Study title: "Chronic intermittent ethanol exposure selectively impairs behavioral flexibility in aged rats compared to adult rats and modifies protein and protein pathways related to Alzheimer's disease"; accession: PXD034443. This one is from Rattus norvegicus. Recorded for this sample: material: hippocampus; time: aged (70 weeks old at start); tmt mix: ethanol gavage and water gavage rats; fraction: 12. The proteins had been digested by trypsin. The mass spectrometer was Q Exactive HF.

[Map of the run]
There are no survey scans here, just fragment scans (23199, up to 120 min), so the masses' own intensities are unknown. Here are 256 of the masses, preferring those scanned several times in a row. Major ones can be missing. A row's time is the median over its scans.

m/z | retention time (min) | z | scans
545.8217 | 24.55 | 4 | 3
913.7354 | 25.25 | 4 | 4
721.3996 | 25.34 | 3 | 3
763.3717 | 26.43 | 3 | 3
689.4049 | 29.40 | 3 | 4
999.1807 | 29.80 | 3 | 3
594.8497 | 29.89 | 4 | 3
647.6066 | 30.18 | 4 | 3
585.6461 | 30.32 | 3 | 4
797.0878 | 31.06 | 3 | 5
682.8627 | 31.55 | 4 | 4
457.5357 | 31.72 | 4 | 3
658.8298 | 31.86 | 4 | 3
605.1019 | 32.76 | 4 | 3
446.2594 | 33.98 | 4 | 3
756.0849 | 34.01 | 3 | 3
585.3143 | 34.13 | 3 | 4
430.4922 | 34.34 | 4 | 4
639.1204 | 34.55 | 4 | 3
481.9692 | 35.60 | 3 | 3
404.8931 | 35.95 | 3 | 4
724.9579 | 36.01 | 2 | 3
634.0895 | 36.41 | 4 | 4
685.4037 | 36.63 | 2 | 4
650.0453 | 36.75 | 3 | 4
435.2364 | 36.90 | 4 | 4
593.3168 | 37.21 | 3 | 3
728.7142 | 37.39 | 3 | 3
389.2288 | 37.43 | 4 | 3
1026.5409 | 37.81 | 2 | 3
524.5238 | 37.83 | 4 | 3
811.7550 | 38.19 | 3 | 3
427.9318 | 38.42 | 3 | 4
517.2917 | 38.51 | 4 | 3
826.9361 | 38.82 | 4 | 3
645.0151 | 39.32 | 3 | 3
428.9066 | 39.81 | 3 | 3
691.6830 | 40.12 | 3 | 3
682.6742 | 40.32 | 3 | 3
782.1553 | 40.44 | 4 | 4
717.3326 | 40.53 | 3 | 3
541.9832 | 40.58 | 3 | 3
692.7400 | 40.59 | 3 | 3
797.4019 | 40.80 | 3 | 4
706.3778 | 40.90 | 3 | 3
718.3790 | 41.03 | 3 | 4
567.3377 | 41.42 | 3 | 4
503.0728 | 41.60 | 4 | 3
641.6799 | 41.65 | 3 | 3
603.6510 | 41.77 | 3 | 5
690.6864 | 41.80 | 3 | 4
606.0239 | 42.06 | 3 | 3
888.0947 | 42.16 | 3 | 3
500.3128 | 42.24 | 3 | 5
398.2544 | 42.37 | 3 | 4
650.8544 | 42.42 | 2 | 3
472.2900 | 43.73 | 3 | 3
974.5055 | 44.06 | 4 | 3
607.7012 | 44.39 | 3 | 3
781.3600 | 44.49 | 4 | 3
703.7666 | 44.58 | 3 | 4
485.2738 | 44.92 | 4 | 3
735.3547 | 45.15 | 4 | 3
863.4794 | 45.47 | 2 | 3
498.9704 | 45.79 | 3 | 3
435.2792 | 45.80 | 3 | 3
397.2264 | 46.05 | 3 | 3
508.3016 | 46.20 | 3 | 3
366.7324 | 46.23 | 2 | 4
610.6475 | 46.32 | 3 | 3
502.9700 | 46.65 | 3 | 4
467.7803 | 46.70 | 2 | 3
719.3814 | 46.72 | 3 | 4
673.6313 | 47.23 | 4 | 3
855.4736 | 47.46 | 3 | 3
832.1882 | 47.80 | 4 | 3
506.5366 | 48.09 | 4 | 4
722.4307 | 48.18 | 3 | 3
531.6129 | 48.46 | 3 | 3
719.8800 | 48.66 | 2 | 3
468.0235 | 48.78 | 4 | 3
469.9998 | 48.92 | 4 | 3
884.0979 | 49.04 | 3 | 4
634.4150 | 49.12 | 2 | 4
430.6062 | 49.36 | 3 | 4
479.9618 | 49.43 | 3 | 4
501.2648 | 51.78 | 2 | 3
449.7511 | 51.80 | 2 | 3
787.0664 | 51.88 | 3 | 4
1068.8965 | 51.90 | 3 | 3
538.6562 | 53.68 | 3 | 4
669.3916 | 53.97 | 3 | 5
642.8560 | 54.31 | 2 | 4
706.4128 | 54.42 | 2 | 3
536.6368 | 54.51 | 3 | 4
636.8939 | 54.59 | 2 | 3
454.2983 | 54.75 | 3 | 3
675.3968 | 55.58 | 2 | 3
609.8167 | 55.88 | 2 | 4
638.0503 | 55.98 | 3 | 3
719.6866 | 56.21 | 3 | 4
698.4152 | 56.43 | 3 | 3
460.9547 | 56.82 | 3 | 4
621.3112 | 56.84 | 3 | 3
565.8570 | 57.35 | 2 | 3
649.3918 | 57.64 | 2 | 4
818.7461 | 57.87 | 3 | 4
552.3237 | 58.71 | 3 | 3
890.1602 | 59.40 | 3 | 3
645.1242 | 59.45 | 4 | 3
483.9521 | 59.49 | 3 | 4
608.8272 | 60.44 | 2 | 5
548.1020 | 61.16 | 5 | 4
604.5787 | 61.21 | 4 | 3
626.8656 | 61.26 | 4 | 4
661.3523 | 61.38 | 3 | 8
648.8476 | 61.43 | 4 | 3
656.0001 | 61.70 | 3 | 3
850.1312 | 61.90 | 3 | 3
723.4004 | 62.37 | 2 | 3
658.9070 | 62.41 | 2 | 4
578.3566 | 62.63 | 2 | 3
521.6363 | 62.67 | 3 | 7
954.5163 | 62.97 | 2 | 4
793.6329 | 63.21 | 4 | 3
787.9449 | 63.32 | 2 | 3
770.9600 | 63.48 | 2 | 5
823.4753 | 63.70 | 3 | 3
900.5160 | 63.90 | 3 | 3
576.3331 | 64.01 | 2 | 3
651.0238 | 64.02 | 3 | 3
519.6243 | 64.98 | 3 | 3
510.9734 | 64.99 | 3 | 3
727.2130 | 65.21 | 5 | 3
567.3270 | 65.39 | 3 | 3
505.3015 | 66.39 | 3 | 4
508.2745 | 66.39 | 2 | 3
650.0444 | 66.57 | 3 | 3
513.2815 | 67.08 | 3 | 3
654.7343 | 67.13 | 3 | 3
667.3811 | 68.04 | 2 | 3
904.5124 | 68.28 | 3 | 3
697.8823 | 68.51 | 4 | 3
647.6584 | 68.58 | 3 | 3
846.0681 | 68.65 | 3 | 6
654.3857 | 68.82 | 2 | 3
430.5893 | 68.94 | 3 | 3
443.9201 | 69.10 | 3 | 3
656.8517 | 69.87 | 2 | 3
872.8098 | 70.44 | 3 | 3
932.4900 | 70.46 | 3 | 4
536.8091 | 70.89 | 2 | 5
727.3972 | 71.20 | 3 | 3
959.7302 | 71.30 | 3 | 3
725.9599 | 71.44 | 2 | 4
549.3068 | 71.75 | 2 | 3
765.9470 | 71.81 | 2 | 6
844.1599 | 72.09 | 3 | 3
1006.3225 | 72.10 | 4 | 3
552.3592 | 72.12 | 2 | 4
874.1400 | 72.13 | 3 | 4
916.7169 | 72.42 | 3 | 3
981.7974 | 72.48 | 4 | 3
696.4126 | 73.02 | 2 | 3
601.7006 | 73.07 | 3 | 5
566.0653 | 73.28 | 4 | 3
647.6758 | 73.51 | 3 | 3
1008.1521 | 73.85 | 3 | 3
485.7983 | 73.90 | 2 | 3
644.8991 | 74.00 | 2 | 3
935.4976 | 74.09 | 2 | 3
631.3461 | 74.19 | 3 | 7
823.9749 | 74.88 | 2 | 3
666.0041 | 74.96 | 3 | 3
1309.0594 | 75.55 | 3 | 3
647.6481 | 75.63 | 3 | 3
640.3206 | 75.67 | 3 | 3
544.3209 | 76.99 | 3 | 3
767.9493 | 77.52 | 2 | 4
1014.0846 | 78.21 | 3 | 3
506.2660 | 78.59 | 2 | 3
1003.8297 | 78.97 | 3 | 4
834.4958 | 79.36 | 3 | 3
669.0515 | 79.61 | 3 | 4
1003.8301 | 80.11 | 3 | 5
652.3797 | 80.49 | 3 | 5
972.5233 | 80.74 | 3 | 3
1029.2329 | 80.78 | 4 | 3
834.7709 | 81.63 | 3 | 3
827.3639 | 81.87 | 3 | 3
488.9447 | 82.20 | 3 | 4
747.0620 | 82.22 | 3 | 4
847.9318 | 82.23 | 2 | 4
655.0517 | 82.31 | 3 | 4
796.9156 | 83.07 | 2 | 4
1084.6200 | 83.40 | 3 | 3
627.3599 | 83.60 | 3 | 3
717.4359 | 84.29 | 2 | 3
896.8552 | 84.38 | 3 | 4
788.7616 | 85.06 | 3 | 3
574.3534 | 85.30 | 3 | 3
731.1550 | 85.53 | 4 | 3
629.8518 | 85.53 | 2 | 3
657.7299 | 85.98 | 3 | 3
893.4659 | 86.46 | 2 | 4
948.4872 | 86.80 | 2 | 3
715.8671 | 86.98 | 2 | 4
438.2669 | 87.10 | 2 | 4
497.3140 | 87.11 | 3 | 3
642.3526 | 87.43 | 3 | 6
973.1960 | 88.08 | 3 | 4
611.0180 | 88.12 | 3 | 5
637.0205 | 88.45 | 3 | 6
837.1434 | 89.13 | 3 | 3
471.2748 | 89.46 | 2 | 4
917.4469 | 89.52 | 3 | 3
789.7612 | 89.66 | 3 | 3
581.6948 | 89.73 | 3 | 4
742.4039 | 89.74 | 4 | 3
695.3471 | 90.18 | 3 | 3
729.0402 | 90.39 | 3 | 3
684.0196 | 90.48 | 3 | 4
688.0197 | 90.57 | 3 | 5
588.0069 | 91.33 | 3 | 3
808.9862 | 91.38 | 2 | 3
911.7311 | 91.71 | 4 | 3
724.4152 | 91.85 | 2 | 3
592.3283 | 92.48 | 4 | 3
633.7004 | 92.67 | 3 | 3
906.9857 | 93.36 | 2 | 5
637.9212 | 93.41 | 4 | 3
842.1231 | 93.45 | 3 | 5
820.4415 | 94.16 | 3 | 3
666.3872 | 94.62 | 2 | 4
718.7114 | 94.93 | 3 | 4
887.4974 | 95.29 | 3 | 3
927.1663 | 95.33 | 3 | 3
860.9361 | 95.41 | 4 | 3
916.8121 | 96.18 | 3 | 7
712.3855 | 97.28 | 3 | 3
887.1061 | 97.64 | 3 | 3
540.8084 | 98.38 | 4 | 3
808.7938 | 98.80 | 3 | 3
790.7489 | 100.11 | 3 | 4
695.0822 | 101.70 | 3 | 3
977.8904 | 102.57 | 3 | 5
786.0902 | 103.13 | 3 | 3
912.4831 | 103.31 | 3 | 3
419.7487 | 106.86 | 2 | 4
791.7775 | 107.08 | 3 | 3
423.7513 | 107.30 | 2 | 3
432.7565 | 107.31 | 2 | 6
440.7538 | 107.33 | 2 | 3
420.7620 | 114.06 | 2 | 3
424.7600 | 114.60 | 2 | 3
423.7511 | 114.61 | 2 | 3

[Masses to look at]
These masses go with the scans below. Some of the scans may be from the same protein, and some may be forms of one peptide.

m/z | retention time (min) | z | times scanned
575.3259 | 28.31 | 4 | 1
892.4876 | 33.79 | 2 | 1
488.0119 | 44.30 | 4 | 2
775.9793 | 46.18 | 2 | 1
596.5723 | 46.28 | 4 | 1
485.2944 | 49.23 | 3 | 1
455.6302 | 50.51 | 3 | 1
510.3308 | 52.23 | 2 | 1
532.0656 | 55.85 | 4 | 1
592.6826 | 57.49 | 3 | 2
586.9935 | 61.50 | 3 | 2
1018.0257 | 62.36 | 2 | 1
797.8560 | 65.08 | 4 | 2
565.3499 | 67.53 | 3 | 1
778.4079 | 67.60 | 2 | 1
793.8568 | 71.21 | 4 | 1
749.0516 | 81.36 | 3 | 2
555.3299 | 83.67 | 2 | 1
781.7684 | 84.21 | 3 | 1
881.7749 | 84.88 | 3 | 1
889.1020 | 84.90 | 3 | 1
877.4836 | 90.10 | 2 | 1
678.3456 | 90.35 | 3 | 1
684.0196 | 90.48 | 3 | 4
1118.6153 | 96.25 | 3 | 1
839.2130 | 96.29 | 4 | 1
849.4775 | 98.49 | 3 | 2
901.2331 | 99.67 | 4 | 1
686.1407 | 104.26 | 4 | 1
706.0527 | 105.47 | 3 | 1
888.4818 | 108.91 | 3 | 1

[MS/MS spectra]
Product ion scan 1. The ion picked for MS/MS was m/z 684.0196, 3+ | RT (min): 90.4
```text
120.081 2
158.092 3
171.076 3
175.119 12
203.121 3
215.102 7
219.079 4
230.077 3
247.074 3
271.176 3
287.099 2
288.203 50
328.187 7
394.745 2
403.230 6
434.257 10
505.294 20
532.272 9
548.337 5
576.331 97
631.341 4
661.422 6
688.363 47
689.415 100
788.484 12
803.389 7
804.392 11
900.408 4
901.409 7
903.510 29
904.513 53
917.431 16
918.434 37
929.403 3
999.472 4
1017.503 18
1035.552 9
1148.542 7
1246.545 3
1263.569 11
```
Interpretation: [+304.2071]-EAALVDMVNDGVEDLR (confident, 99%)
Peak annotations: 689.415 b4, 576.331 b3, 288.203 y2, 688.363 y6, 903.510 b6, 505.294 b2, 917.431 y8, 175.119 y1, 788.484 b5, 434.257 b1, 532.272 y4, 215.102 internal VD, 328.187 internal LVD, 803.389 y7, 403.230 y3, 661.422 a4, 548.337 a3, 219.079 internal DM-28, 999.472 y9-17, 900.408 y8-17, 631.341 y5, 230.077 internal ND, 271.176 y2-17, 158.092 y1-17, 247.074 internal DM, 287.099 internal NDG

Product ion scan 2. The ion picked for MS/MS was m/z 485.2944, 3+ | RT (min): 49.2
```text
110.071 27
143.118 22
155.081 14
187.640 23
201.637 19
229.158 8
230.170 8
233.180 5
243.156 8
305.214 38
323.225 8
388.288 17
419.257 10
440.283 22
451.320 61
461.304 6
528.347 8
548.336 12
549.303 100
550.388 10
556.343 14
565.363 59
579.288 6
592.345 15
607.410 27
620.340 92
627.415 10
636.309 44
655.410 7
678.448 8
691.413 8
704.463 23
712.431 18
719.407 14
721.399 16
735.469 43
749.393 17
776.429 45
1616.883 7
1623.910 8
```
Interpretation: [+304.2071]-PM[+15.9949]AVGLNK[+304.2071] (probable, 95%)
Peak annotations: 549.303 b2, 620.340 b3, 451.320 y1, 565.363 y2, 776.429 b5, 735.469 y4, 305.214 tag ion, 712.431 b5-64, 592.345 a3, 556.343 b3-64, 719.407 b4, 548.336 y2-17, 691.413 a4, 678.448 y3, 655.410 b4-64

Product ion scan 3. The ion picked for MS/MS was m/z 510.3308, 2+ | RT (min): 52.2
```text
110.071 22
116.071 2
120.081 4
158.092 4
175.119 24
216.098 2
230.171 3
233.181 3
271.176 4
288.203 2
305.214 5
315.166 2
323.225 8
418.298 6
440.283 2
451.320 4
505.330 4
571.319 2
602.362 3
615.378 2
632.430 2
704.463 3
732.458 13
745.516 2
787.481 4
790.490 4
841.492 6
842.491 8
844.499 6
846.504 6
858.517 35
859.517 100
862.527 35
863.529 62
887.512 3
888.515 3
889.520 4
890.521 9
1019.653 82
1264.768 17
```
Interpretation: [+304.2071]-LSGAVLR (likely, 75%); alternatively [+304.2071]-LSGAVIR (unlikely, 15%)
Leucine and isoleucine cannot be told apart here.
Peak annotations for the leading candidate: 1019.653 p, 175.119 y1, 732.458 b5, 418.298 b1, 305.214 tag ion, 158.092 y1-17, 271.176 y2-17, 505.330 b2, 602.362 y6, 704.463 a5, 288.203 y2, 615.378 b4-18

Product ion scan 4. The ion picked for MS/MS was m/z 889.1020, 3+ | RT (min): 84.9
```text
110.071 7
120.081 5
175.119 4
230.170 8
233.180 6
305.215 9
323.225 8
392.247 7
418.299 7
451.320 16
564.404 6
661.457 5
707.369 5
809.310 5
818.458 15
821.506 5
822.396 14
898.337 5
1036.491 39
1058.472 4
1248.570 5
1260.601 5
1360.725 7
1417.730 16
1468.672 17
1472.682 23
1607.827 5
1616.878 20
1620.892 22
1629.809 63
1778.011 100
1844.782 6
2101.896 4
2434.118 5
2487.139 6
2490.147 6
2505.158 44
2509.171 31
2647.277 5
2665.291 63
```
Interpretation: [+304.2071]-SWEDVDPDVC[+57.0215]SLDEQLK[+304.2071] with a sodium ion in place of a proton (+21.982 Da); the site is not settled (probable, 90%)
Peak annotations: 2665.291 p, 1629.809 y11, 1036.491 b6, 451.320 y1, 1417.730 y9, 822.396 b4, 305.215 tag ion, 392.247 b1, 1844.782 b13, 564.404 y2, 821.506 y4, 707.369 b3, 1248.570 b8, 2101.896 b15

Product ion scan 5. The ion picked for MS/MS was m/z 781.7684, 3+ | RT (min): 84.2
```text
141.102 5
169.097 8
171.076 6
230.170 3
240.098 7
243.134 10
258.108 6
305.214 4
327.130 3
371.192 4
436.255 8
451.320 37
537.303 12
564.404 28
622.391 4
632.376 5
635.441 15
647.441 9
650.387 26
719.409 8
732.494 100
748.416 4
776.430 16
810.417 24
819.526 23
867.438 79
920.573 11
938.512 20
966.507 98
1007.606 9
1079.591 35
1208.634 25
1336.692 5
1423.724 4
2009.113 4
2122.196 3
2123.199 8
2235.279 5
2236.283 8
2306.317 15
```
Interpretation: [+304.2071]-MTIC[+57.0215]GVLEQSTSPALK[+304.2071] (confident, 99%)
Peak annotations: 732.494 y4, 966.507 b6, 867.438 b5, 451.320 y1, 1079.591 b7, 564.404 y2, 650.387 b3, 1208.634 b8, 810.417 b4, 819.526 y5, 938.512 a6, 635.441 y3, 537.303 b2, 920.573 y6, 243.134 internal LE, 1007.606 y7, 169.097 internal PA, 436.255 b1, 240.098 internal EQ-18, 258.108 internal EQ, 141.102 internal PA-28, 632.376 b3-18, 1336.692 b9, 371.192 internal LEQ, 1423.724 b10, 305.214 tag ion, 622.391 a3

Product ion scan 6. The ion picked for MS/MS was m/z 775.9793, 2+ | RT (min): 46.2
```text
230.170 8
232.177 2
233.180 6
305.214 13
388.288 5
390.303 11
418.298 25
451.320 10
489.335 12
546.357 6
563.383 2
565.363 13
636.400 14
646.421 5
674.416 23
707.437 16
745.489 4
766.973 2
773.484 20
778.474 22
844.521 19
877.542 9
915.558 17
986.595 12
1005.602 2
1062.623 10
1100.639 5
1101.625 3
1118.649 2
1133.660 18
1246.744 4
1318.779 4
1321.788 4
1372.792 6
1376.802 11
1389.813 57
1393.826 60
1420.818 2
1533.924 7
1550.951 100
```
Interpretation: [+304.2071]-IAGQVAAANK[+304.2071] (confident, 99%)
Peak annotations: 1550.951 p, 418.298 b1, 674.416 b4, 778.474 y5, 773.484 b5, 844.521 b6, 1133.660 y9, 915.558 b7, 707.437 y4, 636.400 y3, 565.363 y2, 305.214 tag ion, 489.335 b2, 986.595 b8, 390.303 a1, 451.320 y1, 1062.623 y8, 877.542 y6, 546.357 b3, 1100.639 b9, 646.421 a4, 745.489 a5, 1005.602 y7, 766.973 p-18^2

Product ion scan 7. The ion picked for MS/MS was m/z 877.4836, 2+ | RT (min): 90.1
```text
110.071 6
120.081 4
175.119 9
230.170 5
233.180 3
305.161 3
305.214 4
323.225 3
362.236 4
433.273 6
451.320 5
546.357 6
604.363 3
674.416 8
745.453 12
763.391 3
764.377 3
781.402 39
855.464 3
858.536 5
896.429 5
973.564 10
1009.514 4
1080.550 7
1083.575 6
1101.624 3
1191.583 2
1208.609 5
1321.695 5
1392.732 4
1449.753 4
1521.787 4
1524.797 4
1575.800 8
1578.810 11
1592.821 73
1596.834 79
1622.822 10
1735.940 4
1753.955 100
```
Interpretation: [+304.2071]-GALQAIDQMSLFR (confident, 99%)
Peak annotations: 1753.955 p, 781.402 y6, 745.453 b5, 973.564 b7, 175.119 y1, 674.416 b4, 1080.550 y9, 433.273 b2, 546.357 b3, 1208.609 y10, 1321.695 y11, 858.536 b6, 896.429 y7, 120.081 imm F, 305.214 tag ion, 362.236 b1, 1009.514 y8, 1392.732 y12, 764.377 y6-17, 1101.624 b8, 305.161 y2-17, 763.391 y6-18, 1191.583 y10-17

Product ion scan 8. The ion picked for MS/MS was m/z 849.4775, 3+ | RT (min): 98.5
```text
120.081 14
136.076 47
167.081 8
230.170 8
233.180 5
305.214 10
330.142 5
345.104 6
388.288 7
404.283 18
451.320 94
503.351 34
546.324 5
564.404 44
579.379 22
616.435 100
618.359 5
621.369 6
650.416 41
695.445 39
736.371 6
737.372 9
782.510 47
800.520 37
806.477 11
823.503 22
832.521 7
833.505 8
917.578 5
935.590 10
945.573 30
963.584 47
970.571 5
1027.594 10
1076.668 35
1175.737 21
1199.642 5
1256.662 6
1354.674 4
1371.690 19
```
Interpretation: [+304.2071]-VVLPSYLVN[+0.9840]GGDGFQMIK[+304.2071] (confident, 98%)
Peak annotations: 616.435 b3, 451.320 y1, 963.584 b6, 136.076 imm Y, 782.510 b5-18, 564.404 y2, 695.445 y3, 800.520 b5, 1076.668 b7, 503.351 b2, 945.573 b6-18, 823.503 y4, 1175.737 b8, 1371.690 y10, 404.283 b1, 120.081 imm F, 806.477 y4-17, 935.590 a6, 305.214 tag ion, 1027.594 y6, 1256.662 y9, 345.104 internal N[+0.9840]GGD, 1199.642 y8, 970.571 y5, 1354.674 y10-17

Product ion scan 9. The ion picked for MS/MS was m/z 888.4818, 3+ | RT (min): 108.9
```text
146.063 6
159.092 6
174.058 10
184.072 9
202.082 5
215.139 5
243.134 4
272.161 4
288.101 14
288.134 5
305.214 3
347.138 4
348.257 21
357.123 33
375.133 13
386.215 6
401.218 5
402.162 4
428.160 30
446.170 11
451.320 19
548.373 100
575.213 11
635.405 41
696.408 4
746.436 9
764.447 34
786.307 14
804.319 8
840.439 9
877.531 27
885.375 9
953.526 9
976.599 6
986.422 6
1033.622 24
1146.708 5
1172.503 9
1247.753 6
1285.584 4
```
Interpretation: [+42.0106]-MNSAEQTVTWLITLGVLESPK[+304.2071] (confident, 99%)
Peak annotations: 548.373 y2, 635.405 y3, 764.447 y4, 357.123 b3-18, 428.160 b4-18, 877.531 y5, 1033.622 y7, 451.320 y1, 786.307 b7-18, 288.101 b2, 375.133 b3, 446.170 b4, 575.213 b5, 174.058 b1, 746.436 y4-18, 184.072 internal NS-18, 1172.503 b10-18, 885.375 b8-18, 804.319 b7, 1247.753 y9, 146.063 a1, 976.599 y6, 159.092 imm W, 986.422 b9-18, 1146.708 y8, 215.139 internal IT, 401.218 internal TWL, 288.134 internal TW, 202.082 internal NS, 347.138 a3, 243.134 internal LE, 1285.584 b11-18, 272.161 internal TLG, 402.162 internal NSAE, 305.214 tag ion

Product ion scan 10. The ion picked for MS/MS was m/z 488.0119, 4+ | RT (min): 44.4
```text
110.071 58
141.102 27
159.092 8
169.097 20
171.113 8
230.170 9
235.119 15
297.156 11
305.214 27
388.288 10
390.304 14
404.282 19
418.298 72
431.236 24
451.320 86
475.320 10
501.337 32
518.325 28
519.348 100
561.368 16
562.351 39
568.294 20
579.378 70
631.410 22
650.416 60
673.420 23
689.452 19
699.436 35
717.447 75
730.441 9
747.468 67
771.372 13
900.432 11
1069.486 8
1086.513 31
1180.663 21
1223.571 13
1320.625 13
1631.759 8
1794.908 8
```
Interpretation: [+304.2071]-VNIPHWQMAHAQGR (probable, 90%)
Peak annotations: 110.071 imm H, 518.325 b2, 305.214 tag ion, 431.236 y4, 631.410 b3, 568.294 y5, 404.282 b1, 159.092 imm W

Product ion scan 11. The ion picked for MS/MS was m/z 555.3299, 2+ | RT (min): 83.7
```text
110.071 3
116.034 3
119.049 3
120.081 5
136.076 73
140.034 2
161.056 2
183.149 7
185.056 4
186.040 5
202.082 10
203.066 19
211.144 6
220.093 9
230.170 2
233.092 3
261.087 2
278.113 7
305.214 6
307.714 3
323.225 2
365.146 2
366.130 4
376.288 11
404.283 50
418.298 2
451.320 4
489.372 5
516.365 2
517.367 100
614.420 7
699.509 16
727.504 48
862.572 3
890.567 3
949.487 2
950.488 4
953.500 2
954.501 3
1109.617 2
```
Interpretation: [+304.2071]-VIPLYNS (confident, 98%)
Peak annotations: 517.367 b2, 136.076 imm Y, 404.283 b1, 727.504 b4, 203.066 y2-17, 699.509 a4, 376.288 a1, 202.082 y2-18, 220.093 y2, 183.149 internal IP-28, 278.113 internal YN, 614.420 b3, 305.214 tag ion, 211.144 internal IP, 489.372 a2, 366.130 y3-17, 890.567 b5, 862.572 a5, 365.146 y3-18

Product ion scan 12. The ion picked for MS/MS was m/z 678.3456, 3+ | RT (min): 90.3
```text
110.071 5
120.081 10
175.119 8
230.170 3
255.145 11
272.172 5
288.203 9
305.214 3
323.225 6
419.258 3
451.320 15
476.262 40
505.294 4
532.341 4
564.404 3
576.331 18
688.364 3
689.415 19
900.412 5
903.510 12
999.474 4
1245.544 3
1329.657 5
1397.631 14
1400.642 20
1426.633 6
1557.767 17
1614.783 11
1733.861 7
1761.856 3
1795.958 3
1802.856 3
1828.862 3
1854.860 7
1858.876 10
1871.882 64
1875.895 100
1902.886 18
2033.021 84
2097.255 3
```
Against scan 1, this peptide measures about 17.02 Da lighter. Recurring here: scan 1's b2, b3, b4, b6, y1, y2 and y6. Shifted by that mass: scan 1's y8 to 900.412.
Interpretation: [+304.2071]-EAALVDMVN[-17.0265]DGVEDLR (likely, 70%)
Peak annotations: 2033.021 p, 689.415 b4, 576.331 b3, 903.510 b6, 288.203 y2, 175.119 y1, 900.412 y8, 505.294 b2, 999.474 y9, 305.214 tag ion, 688.364 y6, 1245.544 y11

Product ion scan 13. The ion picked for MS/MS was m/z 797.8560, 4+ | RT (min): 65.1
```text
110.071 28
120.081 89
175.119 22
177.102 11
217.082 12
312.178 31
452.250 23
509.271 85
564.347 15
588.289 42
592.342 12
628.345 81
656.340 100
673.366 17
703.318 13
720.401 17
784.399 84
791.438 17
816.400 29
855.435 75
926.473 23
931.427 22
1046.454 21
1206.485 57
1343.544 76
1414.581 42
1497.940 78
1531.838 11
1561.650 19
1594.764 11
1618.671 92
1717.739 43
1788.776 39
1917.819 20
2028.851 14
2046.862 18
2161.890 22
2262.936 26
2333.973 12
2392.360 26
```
Interpretation: [+304.2071]-M[+15.9949]GFQAATDEEAVGFAHC[+57.0215]DDLDFEHR (confident, 99%)
Peak annotations: 656.340 b3, 1618.671 y13, 120.081 imm F, 509.271 b2, 784.399 b4, 628.345 a3, 1343.544 y10, 855.435 b5, 1206.485 y9, 1717.739 y14, 588.289 y4, 1414.581 y11, 1788.776 y15, 312.178 y2, 816.400 y6, 110.071 imm H, 2262.936 y19, 452.250 b1, 926.473 b6, 175.119 y1, 931.427 y7, 2161.890 y18, 1046.454 y8, 1917.819 y16, 1561.650 y12, 2046.862 y17, 720.401 b4-64, 791.438 b5-64, 2028.851 y17-18, 703.318 y5, 592.342 b3-64, 2333.973 y20, 217.082 internal TD

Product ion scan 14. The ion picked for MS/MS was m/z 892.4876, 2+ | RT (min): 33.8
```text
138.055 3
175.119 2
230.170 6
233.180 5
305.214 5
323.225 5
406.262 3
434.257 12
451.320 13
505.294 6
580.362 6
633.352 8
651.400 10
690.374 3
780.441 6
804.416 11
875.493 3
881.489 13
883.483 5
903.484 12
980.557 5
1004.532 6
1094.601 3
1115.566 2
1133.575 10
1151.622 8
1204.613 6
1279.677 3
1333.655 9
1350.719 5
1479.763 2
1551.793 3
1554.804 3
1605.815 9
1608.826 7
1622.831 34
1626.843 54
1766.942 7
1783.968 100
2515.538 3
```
Interpretation: [+304.2071]-EAQGNVTEAEK[+304.2071] (confident, 99%)
Peak annotations: 1783.968 p, 881.489 y5, 451.320 y1, 434.257 b1, 903.484 b6, 804.416 b5, 651.400 y3, 1133.575 b8, 1333.655 b10, 633.352 b3, 1151.622 y8, 505.294 b2, 780.441 y4, 1004.532 b7, 1204.613 b9, 580.362 y2, 1350.719 y10, 305.214 tag ion, 883.483 p-18^2, 980.557 y6, 690.374 b4, 1279.677 y9, 875.493 a6, 1094.601 y7, 406.262 a1, 1115.566 b8-18

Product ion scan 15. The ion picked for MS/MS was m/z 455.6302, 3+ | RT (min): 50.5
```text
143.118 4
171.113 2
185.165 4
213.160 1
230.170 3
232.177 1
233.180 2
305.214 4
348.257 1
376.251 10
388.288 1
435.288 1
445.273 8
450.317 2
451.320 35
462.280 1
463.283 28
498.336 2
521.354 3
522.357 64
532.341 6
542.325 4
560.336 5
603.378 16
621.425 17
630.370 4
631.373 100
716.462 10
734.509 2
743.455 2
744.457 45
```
Interpretation: [+304.2071]-ASPALVAK[+304.2071] (confident, 99%)
Peak annotations: 631.373 b4, 522.357 y2, 744.457 b5, 451.320 y1, 463.283 b2, 621.425 y3, 603.378 a4, 716.462 a5, 376.251 b1, 445.273 b2-18, 532.341 a3, 560.336 b3, 542.325 b3-18, 185.165 internal LV-28, 305.214 tag ion, 143.118 internal VA-28, 734.509 y4, 171.113 internal VA, 213.160 internal LV, 348.257 a1, 435.288 a2

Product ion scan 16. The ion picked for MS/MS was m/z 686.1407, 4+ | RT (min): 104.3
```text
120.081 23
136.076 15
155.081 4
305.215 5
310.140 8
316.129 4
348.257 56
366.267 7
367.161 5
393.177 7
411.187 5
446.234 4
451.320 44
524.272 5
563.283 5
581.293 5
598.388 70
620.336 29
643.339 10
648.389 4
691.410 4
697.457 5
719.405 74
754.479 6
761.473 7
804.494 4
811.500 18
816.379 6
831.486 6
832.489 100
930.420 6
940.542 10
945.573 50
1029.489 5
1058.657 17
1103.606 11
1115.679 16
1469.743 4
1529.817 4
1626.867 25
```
Interpretation: [+304.2071]-WEVLIIGPPDTLYEGGVFK[+304.2071] (confident, 99%)
Peak annotations: 832.489 b4, 719.405 b3, 598.388 y2, 945.573 b5, 451.320 y1, 620.336 b2, 1626.867 y12, 120.081 imm F, 811.500 y5, 1058.657 b6, 1115.679 b7, 136.076 imm Y, 1103.606 y7, 940.542 y6, 310.140 internal PPD, 754.479 y4, 305.215 tag ion, 411.187 internal PPDT, 697.457 y3, 524.272 internal PPDTL, 367.161 internal GPPD, 155.081 internal GP, 691.410 a3, 804.494 a4, 1529.817 y11

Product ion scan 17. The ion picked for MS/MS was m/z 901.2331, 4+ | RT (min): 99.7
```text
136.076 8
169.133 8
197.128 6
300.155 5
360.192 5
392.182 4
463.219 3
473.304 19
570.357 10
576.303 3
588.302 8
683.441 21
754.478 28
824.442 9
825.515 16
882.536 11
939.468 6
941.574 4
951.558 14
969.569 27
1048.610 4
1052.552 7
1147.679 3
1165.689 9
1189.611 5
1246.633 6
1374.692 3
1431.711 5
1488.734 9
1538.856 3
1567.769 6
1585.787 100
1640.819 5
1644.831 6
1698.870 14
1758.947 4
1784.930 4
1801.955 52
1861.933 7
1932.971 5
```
Interpretation: [+304.2071]-PAPLAAGSPVYLDLAYLPGGGAGHLDQNFFLR (confident, 99%)
Peak annotations: 1585.787 y15, 754.478 b5, 969.569 b8, 683.441 b4, 473.304 b2, 825.515 b6, 1698.870 y16, 951.558 b8-18, 882.536 b7, 570.357 b3, 824.442 y6, 1488.734 y14, 1165.689 b10, 136.076 imm Y, 588.302 internal PVYLD, 169.133 internal PV-28, 1861.933 y17, 1052.552 y8, 939.468 y7, 1246.633 y10, 197.128 internal PV, 1567.769 y15-18, 360.192 internal PVY, 1932.971 y18, 1431.711 y13, 300.155 internal DLA, 1189.611 y9, 392.182 internal YLD, 941.574 a8, 1048.610 b9-18, 463.219 internal DLAY, 1147.679 b10-18, 1374.692 y12, 1538.856 b13-18

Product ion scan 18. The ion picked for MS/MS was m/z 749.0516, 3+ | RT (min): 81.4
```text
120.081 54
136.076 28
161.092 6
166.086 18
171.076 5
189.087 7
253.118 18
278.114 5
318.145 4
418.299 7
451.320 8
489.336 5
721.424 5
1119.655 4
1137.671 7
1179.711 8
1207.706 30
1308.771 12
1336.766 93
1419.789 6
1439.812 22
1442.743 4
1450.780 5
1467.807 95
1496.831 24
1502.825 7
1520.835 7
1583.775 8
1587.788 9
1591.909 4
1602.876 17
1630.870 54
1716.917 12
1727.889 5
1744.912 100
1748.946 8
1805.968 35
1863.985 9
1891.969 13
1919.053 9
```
Interpretation: [+304.2071]-IAPRPPNSAQMYNFTSF (confident, 99%)
Peak annotations: 1744.912 b13, 1467.807 b11, 1336.766 b10, 120.081 imm F, 1630.870 b12, 136.076 imm Y, 1439.812 a11, 253.118 y2, 166.086 y1, 1602.876 a12, 1891.969 b14, 1308.771 a10, 1716.917 a13, 1863.985 a14, 418.299 b1, 189.087 internal TS, 1137.671 b8, 161.092 internal TS-28, 1727.889 b13-17, 171.076 internal TS-18, 278.114 internal YN, 1450.780 b11-17, 489.336 b2, 1119.655 b8-18

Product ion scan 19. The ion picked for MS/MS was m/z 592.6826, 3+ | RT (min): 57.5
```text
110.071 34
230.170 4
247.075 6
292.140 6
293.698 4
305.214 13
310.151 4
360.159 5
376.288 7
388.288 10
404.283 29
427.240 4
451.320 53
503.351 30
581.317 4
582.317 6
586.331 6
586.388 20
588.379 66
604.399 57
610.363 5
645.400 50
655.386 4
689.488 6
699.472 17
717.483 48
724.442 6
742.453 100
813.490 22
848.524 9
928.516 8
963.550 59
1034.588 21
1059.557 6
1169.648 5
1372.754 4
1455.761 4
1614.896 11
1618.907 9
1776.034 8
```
Interpretation: [+304.2071]-VVTLMDAPGHK[+304.2071] (confident, 99%)
Peak annotations: 742.453 y4, 588.379 y2, 963.550 b6, 604.399 b3, 451.320 y1, 645.400 y3, 717.483 b4, 110.071 imm H, 503.351 b2, 404.283 b1, 813.490 y5, 1034.588 b7, 586.388 b3-18, 699.472 b4-18, 305.214 tag ion, 848.524 b5, 1776.034 p, 928.516 y6, 376.288 a1, 247.075 internal MD, 1059.557 y7, 292.140 internal PGH, 724.442 y4-18, 689.488 a4, 360.159 internal LMD, 1372.754 y10

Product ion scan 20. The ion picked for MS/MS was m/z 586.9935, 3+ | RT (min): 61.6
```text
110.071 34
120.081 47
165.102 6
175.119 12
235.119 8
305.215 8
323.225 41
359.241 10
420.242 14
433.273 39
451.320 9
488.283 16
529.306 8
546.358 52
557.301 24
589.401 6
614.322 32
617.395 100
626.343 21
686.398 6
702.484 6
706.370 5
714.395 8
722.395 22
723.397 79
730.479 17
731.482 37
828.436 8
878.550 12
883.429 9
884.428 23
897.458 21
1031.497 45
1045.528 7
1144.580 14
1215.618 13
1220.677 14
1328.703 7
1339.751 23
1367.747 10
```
Interpretation: [+304.2071]-QLAIFC[+57.0215]PHEALR (confident, 99%)
Peak annotations: 617.395 b3, 546.358 b2, 120.081 imm F, 433.273 b1, 110.071 imm H, 722.395 y6, 730.479 b4, 488.283 y4, 175.119 y1, 359.241 y3, 235.119 internal PH, 305.215 tag ion, 589.401 a3, 702.484 a4

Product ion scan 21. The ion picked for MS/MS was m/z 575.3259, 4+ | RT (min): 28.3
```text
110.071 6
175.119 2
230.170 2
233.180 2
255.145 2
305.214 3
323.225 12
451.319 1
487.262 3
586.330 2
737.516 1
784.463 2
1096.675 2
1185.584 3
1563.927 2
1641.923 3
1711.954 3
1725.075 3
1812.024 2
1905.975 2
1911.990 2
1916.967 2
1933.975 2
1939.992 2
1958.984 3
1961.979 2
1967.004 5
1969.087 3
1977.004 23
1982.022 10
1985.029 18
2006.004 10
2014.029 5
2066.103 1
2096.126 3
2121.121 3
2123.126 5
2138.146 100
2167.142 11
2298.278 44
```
Interpretation: [+304.2071]-K[+304.2071]GYRPENSTAVTGGPR (probable, 90%)
Peak annotations: 2298.278 p, 1185.584 y12, 487.262 y5, 305.214 tag ion, 1641.923 b9, 255.145 y2-17, 1096.675 b4-17, 175.119 y1, 1812.024 b11, 586.330 y6, 737.516 b1

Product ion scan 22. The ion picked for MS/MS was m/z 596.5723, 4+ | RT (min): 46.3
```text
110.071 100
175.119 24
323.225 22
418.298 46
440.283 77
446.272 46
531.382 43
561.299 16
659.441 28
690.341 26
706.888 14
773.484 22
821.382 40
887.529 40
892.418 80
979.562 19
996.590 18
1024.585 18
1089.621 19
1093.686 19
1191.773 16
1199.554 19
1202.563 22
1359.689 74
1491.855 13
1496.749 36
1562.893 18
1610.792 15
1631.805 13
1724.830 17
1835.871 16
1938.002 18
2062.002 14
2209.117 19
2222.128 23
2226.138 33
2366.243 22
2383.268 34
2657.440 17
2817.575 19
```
Interpretation: unknown

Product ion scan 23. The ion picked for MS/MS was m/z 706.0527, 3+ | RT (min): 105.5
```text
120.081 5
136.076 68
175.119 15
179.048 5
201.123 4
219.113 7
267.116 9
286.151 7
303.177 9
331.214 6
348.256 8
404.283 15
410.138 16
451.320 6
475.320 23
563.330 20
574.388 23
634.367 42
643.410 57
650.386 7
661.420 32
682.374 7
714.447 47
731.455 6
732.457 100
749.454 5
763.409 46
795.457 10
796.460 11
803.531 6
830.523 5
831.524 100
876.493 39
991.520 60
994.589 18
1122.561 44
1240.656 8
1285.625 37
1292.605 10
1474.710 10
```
Interpretation: [+304.2071]-VAVSAVYMDLEAFLQR (confident, 99%)
Peak annotations: 732.457 b5, 831.524 b6, 136.076 imm Y, 991.520 y8, 643.410 b4-18, 714.447 b5-18, 763.409 y6, 1122.561 y9, 634.367 y5, 876.493 y7, 1285.625 y10, 661.420 b4, 475.320 b2, 574.388 b3, 563.330 y4, 994.589 b7, 410.138 internal YMD, 404.283 b1, 175.119 y1, 303.177 y2, 1240.656 b9, 219.113 internal AF, 286.151 y2-17, 803.531 a6, 120.081 imm F

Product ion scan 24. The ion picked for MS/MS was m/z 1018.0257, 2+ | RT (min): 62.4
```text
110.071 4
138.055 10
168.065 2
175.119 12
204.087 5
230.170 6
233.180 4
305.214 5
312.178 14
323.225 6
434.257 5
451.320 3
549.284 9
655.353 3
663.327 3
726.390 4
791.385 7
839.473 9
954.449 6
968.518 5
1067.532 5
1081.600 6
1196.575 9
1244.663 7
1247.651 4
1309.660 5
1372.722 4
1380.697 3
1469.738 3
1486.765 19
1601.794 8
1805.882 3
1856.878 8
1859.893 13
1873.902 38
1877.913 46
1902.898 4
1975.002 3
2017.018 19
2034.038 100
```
Interpretation: [+304.2071]-EDNQYLELATLEHR (confident, 99%)
Peak annotations: 1486.765 y12, 312.178 y2, 175.119 y1, 549.284 b2, 839.473 y7, 1196.575 b7, 1601.794 y13, 1244.663 y10, 791.385 b4, 954.449 b5, 1081.600 y9, 434.257 b1, 968.518 y8, 1067.532 b6, 305.214 tag ion, 1309.660 b8, 1372.722 y11, 726.390 y6, 110.071 imm H, 1380.697 b9, 655.353 y5, 1469.738 y12-17, 663.327 b3

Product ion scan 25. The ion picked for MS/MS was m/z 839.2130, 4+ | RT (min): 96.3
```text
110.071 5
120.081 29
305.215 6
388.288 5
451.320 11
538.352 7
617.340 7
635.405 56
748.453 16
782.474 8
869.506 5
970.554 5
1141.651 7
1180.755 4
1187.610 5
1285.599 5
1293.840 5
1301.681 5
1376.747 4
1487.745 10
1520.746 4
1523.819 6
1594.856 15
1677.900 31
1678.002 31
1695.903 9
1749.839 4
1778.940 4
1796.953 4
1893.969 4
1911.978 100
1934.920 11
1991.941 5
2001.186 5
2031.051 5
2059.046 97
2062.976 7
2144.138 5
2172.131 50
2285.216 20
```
Interpretation: [+304.2071]-DFIVQSRPEFATTDFILVTSFPSK[+304.2071] (confident, 99%)
Peak annotations: 1911.978 b14, 2059.046 b15, 635.405 y3, 2172.131 b16, 1677.900 b12-18, 120.081 imm F, 2285.216 b17, 1594.856 b11, 451.320 y1, 1695.903 b12, 782.474 y4, 538.352 y2, 1523.819 b10, 305.215 tag ion, 2144.138 a16, 970.554 y6, 2031.051 a15, 869.506 y5, 1778.940 b13-18, 1796.953 b13, 1893.969 b14-18, 1376.747 b9

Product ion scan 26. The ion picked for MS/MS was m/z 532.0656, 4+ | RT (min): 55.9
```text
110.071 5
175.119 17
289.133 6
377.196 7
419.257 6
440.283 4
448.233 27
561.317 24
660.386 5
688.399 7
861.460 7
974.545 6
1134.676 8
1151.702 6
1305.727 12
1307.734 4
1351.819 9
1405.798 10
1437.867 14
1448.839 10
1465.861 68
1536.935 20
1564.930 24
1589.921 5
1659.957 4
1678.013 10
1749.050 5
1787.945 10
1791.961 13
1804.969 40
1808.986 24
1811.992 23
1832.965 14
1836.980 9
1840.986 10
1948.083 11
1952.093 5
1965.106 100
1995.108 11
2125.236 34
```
Interpretation: [+304.2071]-K[+304.2071]REELSNVLAAMR (confident, 99%)
Peak annotations: 1465.861 b7, 2125.236 p, 448.233 y4, 561.317 y5, 1564.930 b8, 1536.935 a8, 175.119 y1, 1437.867 a7, 1448.839 b7-17, 1678.013 b9, 1351.819 b6, 1134.676 b4-17, 377.196 y3, 861.460 y8, 974.545 y9, 1151.702 b4, 289.133 y2-17, 660.386 y6, 1749.050 b10

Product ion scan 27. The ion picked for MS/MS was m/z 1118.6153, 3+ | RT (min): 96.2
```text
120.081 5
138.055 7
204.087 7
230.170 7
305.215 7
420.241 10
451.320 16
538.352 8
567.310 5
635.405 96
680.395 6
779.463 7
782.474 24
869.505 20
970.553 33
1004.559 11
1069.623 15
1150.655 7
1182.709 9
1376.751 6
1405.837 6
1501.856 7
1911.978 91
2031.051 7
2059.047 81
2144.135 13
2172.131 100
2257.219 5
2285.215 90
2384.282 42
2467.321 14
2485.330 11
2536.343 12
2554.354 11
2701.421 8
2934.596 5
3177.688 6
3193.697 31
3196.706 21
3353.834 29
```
Same neutral mass as scan 25, at another charge and at about the same time. The peaks in common include that scan's b16, b17, y1, y2, y3, y4, y5 and y6.
Interpretation: [+304.2071]-DFIVQSRPEFATTDFILVTSFPSK[+304.2071] (confident, 99%)
Peak annotations: 2172.131 b16, 635.405 y3, 1911.978 b14, 2285.215 b17, 2059.047 b15, 2384.282 b18, 970.553 y6, 3353.834 p, 782.474 y4, 869.505 y5, 451.320 y1, 1069.623 y7, 2467.321 b19-18, 2144.135 a16, 2485.330 b19, 2554.354 b20-18, 420.241 b1, 1182.709 y8, 538.352 y2, 2701.421 b21-18, 2031.051 a15, 1150.655 b7, 305.215 tag ion, 779.463 b4, 680.395 b3, 1376.751 b9, 2257.219 a17, 567.310 b2, 2934.596 y23, 120.081 imm F

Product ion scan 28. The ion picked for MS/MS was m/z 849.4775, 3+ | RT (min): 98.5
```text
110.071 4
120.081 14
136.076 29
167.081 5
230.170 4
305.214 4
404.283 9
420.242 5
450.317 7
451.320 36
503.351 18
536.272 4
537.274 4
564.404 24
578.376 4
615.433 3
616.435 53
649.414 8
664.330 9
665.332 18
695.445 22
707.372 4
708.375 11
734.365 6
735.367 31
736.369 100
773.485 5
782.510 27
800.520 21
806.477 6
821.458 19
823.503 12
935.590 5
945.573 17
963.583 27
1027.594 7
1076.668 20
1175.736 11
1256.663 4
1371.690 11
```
Same precursor as scan 8 and at about the same time. The peaks in common include scan 8's b8, y1, y2, y3, y4, y6, y9 and y10.
Interpretation: [+304.2071]-VVLPSYLVN[+0.9840]GGDGFQMIK[+304.2071] (confident, 98%)
Peak annotations: 616.435 b3, 451.320 y1, 136.076 imm Y, 963.583 b6, 782.510 b5-18, 564.404 y2, 695.445 y3, 800.520 b5, 1076.668 b7, 503.351 b2, 945.573 b6-18, 120.081 imm F, 823.503 y4, 1371.690 y10, 1175.736 b8, 404.283 b1, 1027.594 y6, 806.477 y4-17, 935.590 a6, 305.214 tag ion, 1256.663 y9

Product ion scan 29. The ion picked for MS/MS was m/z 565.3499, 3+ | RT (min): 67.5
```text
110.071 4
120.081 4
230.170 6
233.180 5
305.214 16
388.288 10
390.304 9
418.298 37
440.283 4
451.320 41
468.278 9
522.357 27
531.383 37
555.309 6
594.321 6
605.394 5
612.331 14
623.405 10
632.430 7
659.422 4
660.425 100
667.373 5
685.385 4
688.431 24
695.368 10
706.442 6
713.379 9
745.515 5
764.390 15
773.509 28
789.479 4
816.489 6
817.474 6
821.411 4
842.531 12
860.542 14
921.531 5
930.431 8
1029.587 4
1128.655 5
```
Interpretation: [+304.2071]-IIELSQT[-18.0106]TAK[+304.2071] (likely, 75%); alternatively [+304.2071]-IIELSQTT[-18.0106]AK[+304.2071] (unlikely, 15%)
The fragments leave the site open.
Peak annotations for the leading candidate: 660.425 b3, 451.320 y1, 418.298 b1, 531.383 b2, 773.509 b4, 522.357 y2, 688.431 y4-18, 305.214 tag ion, 860.542 b5, 842.531 b5-18, 623.405 y3, 390.304 a1, 632.430 a3, 817.474 y5-17, 706.442 y4, 816.489 y5-18, 921.531 y6, 605.394 y3-18, 745.515 a4

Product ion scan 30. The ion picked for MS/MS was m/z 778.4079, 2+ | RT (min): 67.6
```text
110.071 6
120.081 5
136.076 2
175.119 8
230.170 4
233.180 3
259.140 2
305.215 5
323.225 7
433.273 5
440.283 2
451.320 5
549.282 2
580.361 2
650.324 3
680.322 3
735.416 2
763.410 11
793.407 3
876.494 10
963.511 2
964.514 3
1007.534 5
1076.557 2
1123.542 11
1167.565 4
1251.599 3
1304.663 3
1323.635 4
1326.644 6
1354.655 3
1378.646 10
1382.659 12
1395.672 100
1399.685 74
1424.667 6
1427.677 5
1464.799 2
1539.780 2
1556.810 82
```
Interpretation: [+304.2071]-QC[+57.0215]GLLMC[+57.0215]ITR (confident, 99%)
Peak annotations: 763.410 b4, 1123.542 y9, 876.494 b5, 175.119 y1, 305.215 tag ion, 1007.534 b6, 433.273 b1, 1167.565 b7, 650.324 b3, 793.407 y6, 680.322 y5, 963.511 y8, 735.416 a4, 259.140 y2-17, 549.282 y4

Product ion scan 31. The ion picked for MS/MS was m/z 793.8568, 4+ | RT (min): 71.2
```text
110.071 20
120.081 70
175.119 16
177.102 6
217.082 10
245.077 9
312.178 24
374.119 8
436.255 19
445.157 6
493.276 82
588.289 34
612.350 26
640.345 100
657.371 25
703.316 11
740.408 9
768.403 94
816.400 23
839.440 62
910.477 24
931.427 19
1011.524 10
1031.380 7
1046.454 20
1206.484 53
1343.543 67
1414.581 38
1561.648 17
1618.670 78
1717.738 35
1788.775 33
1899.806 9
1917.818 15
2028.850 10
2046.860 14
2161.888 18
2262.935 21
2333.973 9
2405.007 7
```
Relative to scan 13, the neutral mass is about 16.00 Da lighter. Recurring here: that scan's y13, y14, y15, y16, y17, y18, y19 and y20. Shifted by that mass: that scan's b1 to 436.255, b2 to 493.276, b3 to 640.345, b4 to 768.403, b5 to 839.440.
Interpretation: [+304.2071]-MGFQAATDEEAVGFAHC[+57.0215]DDLDFEHR (confident, 99%)
Peak annotations: 640.345 b3, 768.403 b4, 493.276 b2, 1618.670 y13, 120.081 imm F, 1343.543 y10, 839.440 b5, 1206.484 y9, 1414.581 y11, 1717.738 y14, 588.289 y4, 1788.775 y15, 612.350 a3, 312.178 y2, 910.477 b6, 816.400 y6, 2262.935 y19, 1046.454 y8, 110.071 imm H, 931.427 y7, 436.255 b1, 2161.888 y18, 1561.648 y12, 175.119 y1, 1917.818 y16, 2046.860 y17, 703.316 y5, 2028.850 y17-18, 217.082 internal TD, 1011.524 b7, 1899.806 y16-18, 2333.973 y20, 245.077 internal DE, 740.408 a4, 374.119 internal DEE, 2405.007 y21, 445.157 internal DEEA

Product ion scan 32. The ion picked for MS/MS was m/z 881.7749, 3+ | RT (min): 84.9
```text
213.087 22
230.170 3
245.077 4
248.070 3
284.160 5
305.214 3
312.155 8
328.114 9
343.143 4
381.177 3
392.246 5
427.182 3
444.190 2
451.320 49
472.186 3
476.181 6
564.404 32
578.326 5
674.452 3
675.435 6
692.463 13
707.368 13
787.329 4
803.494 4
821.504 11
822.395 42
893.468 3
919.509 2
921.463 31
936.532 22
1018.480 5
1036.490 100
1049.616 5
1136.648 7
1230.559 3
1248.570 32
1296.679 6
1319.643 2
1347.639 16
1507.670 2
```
Compared with scan 4, this peptide measures about 21.98 Da lighter. Shared peaks include that scan's b1, b3, b4, b6, b8, y1, y2 and y4.
Interpretation: [+304.2071]-SWEDVDPDVC[+57.0215]SLDEQLK[+304.2071] (confident, 99%)
Peak annotations: 1036.490 b6, 451.320 y1, 822.395 b4, 564.404 y2, 1248.570 b8, 921.463 b5, 213.087 internal DP, 936.532 y5, 1347.639 b9, 692.463 y3, 707.368 b3, 821.504 y4, 328.114 internal DPD, 312.155 internal VDP, 1136.648 y7, 1296.679 y8, 675.435 y3-17, 476.181 internal C[+57.0215]SLD, 578.326 b2, 392.246 b1, 1049.616 y6, 1018.480 b6-18, 803.494 y4-18, 245.077 internal ED, 305.214 tag ion, 674.452 y3-18, 1230.559 b8-18, 427.182 internal DVDP, 248.070 internal C[+57.0215]S, 472.186 internal PDVC[+57.0215], 893.468 a5, 1319.643 a9, 1507.670 b10, 919.509 y5-17

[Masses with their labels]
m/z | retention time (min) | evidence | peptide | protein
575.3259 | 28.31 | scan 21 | [+304.2071]-K[+304.2071]GYRPENSTAVTGGPR | Ascc2
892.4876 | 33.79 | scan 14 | [+304.2071]-EAQGNVTEAEK[+304.2071] | Ccdc51
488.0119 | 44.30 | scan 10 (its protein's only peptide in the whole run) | [+304.2071]-VNIPHWQMAHAQGR | Aifm3 (rests on one peptide)
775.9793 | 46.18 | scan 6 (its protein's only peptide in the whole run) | [+304.2071]-IAGQVAAANK[+304.2071] | Rps19 (rests on one peptide)
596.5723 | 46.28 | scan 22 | unassigned | -
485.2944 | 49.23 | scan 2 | [+304.2071]-PM[+15.9949]AVGLNK[+304.2071] | Rpl36
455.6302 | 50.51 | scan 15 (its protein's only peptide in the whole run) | [+304.2071]-ASPALVAK[+304.2071] | Stam (rests on one peptide)
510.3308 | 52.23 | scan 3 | [+304.2071]-LSGAVLR (I or L uncertain) | Gar1
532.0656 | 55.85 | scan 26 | [+304.2071]-K[+304.2071]REELSNVLAAMR | Rpl36
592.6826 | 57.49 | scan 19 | [+304.2071]-VVTLMDAPGHK[+304.2071] | Hbs1l
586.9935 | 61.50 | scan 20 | [+304.2071]-QLAIFC[+57.0215]PHEALR | Prune1
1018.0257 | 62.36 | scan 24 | [+304.2071]-EDNQYLELATLEHR | Ccdc51
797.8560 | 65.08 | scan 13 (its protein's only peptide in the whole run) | [+304.2071]-M[+15.9949]GFQAATDEEAVGFAHC[+57.0215]DDLDFEHR | Slc32a1 (rests on one peptide)
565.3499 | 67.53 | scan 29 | [+304.2071]-IIELSQT[-18.0106]TAK[+304.2071] (site uncertain) | Ncam2
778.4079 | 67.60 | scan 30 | [+304.2071]-QC[+57.0215]GLLMC[+57.0215]ITR | Ncam2
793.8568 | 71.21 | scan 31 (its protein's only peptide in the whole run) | [+304.2071]-MGFQAATDEEAVGFAHC[+57.0215]DDLDFEHR | Slc32a1 (rests on one peptide)
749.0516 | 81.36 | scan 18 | [+304.2071]-IAPRPPNSAQMYNFTSF | Osbpl1a
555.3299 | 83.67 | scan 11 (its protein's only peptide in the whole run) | [+304.2071]-VIPLYNS | Mul1 (rests on one peptide)
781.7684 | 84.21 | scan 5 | [+304.2071]-MTIC[+57.0215]GVLEQSTSPALK[+304.2071] | Prune1
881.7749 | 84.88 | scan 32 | [+304.2071]-SWEDVDPDVC[+57.0215]SLDEQLK[+304.2071] | Map1s
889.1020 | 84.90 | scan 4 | [+304.2071]-SWEDVDPDVC[+57.0215]SLDEQLK[+304.2071] with a sodium ion in place of a proton (+21.982 Da); the site is not settled | Map1s
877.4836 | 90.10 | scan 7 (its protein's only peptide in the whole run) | [+304.2071]-GALQAIDQMSLFR | Ilvbl (rests on one peptide)
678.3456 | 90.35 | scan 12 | [+304.2071]-EAALVDMVN[-17.0265]DGVEDLR (uncertain) | Gstp1, if the peptide is right
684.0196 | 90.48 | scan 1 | [+304.2071]-EAALVDMVNDGVEDLR | Gstp1
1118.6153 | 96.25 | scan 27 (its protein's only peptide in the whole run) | [+304.2071]-DFIVQSRPEFATTDFILVTSFPSK[+304.2071] | Ubxn2b (rests on one peptide)
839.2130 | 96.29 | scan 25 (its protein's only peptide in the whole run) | [+304.2071]-DFIVQSRPEFATTDFILVTSFPSK[+304.2071] | Ubxn2b (rests on one peptide)
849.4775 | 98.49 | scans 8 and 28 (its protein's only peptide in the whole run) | [+304.2071]-VVLPSYLVN[+0.9840]GGDGFQMIK[+304.2071] | Nt5e (rests on one peptide)
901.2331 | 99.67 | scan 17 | [+304.2071]-PAPLAAGSPVYLDLAYLPGGGAGHLDQNFFLR | Map1s
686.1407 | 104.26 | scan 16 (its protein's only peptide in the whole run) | [+304.2071]-WEVLIIGPPDTLYEGGVFK[+304.2071] | Ube2g1 (rests on one peptide)
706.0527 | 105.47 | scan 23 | [+304.2071]-VAVSAVYMDLEAFLQR | Prune1
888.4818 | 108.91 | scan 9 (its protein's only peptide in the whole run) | [+42.0106]-MNSAEQTVTWLITLGVLESPK[+304.2071] | Arhgef7 (rests on one peptide)

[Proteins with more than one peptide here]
- Scans 2 and 26: 2 peptides of Large ribosomal subunit protein eL36 (Rpl36, P39032). These scans cover residues 6-13 and 86-98 of its 105 residues.
- Scans 4, 17 and 32: 2 peptides of Microtubule-associated protein 1S (Map1s, P0C5W1). These scans cover residues 45-61 and 852-883 of its 972 residues.
- Scans 5, 20 and 23: 3 peptides of Exopolyphosphatase PRUNE1 (Prune1, Q6AYG3). These scans cover residues 248-263 and 298-325 of its 454 residues.
- Scans 14 and 24: 2 peptides of Mitochondrial potassium channel (Ccdc51, Q5PPN7). These scans cover residues 97-107 and 143-156 of its 410 residues.
- Scans 29 and 30: 2 peptides of Neural cell adhesion molecule 2 (Ncam2, Q6RKB3). These scans cover residues 504-513 and 728-737 of its 837 residues.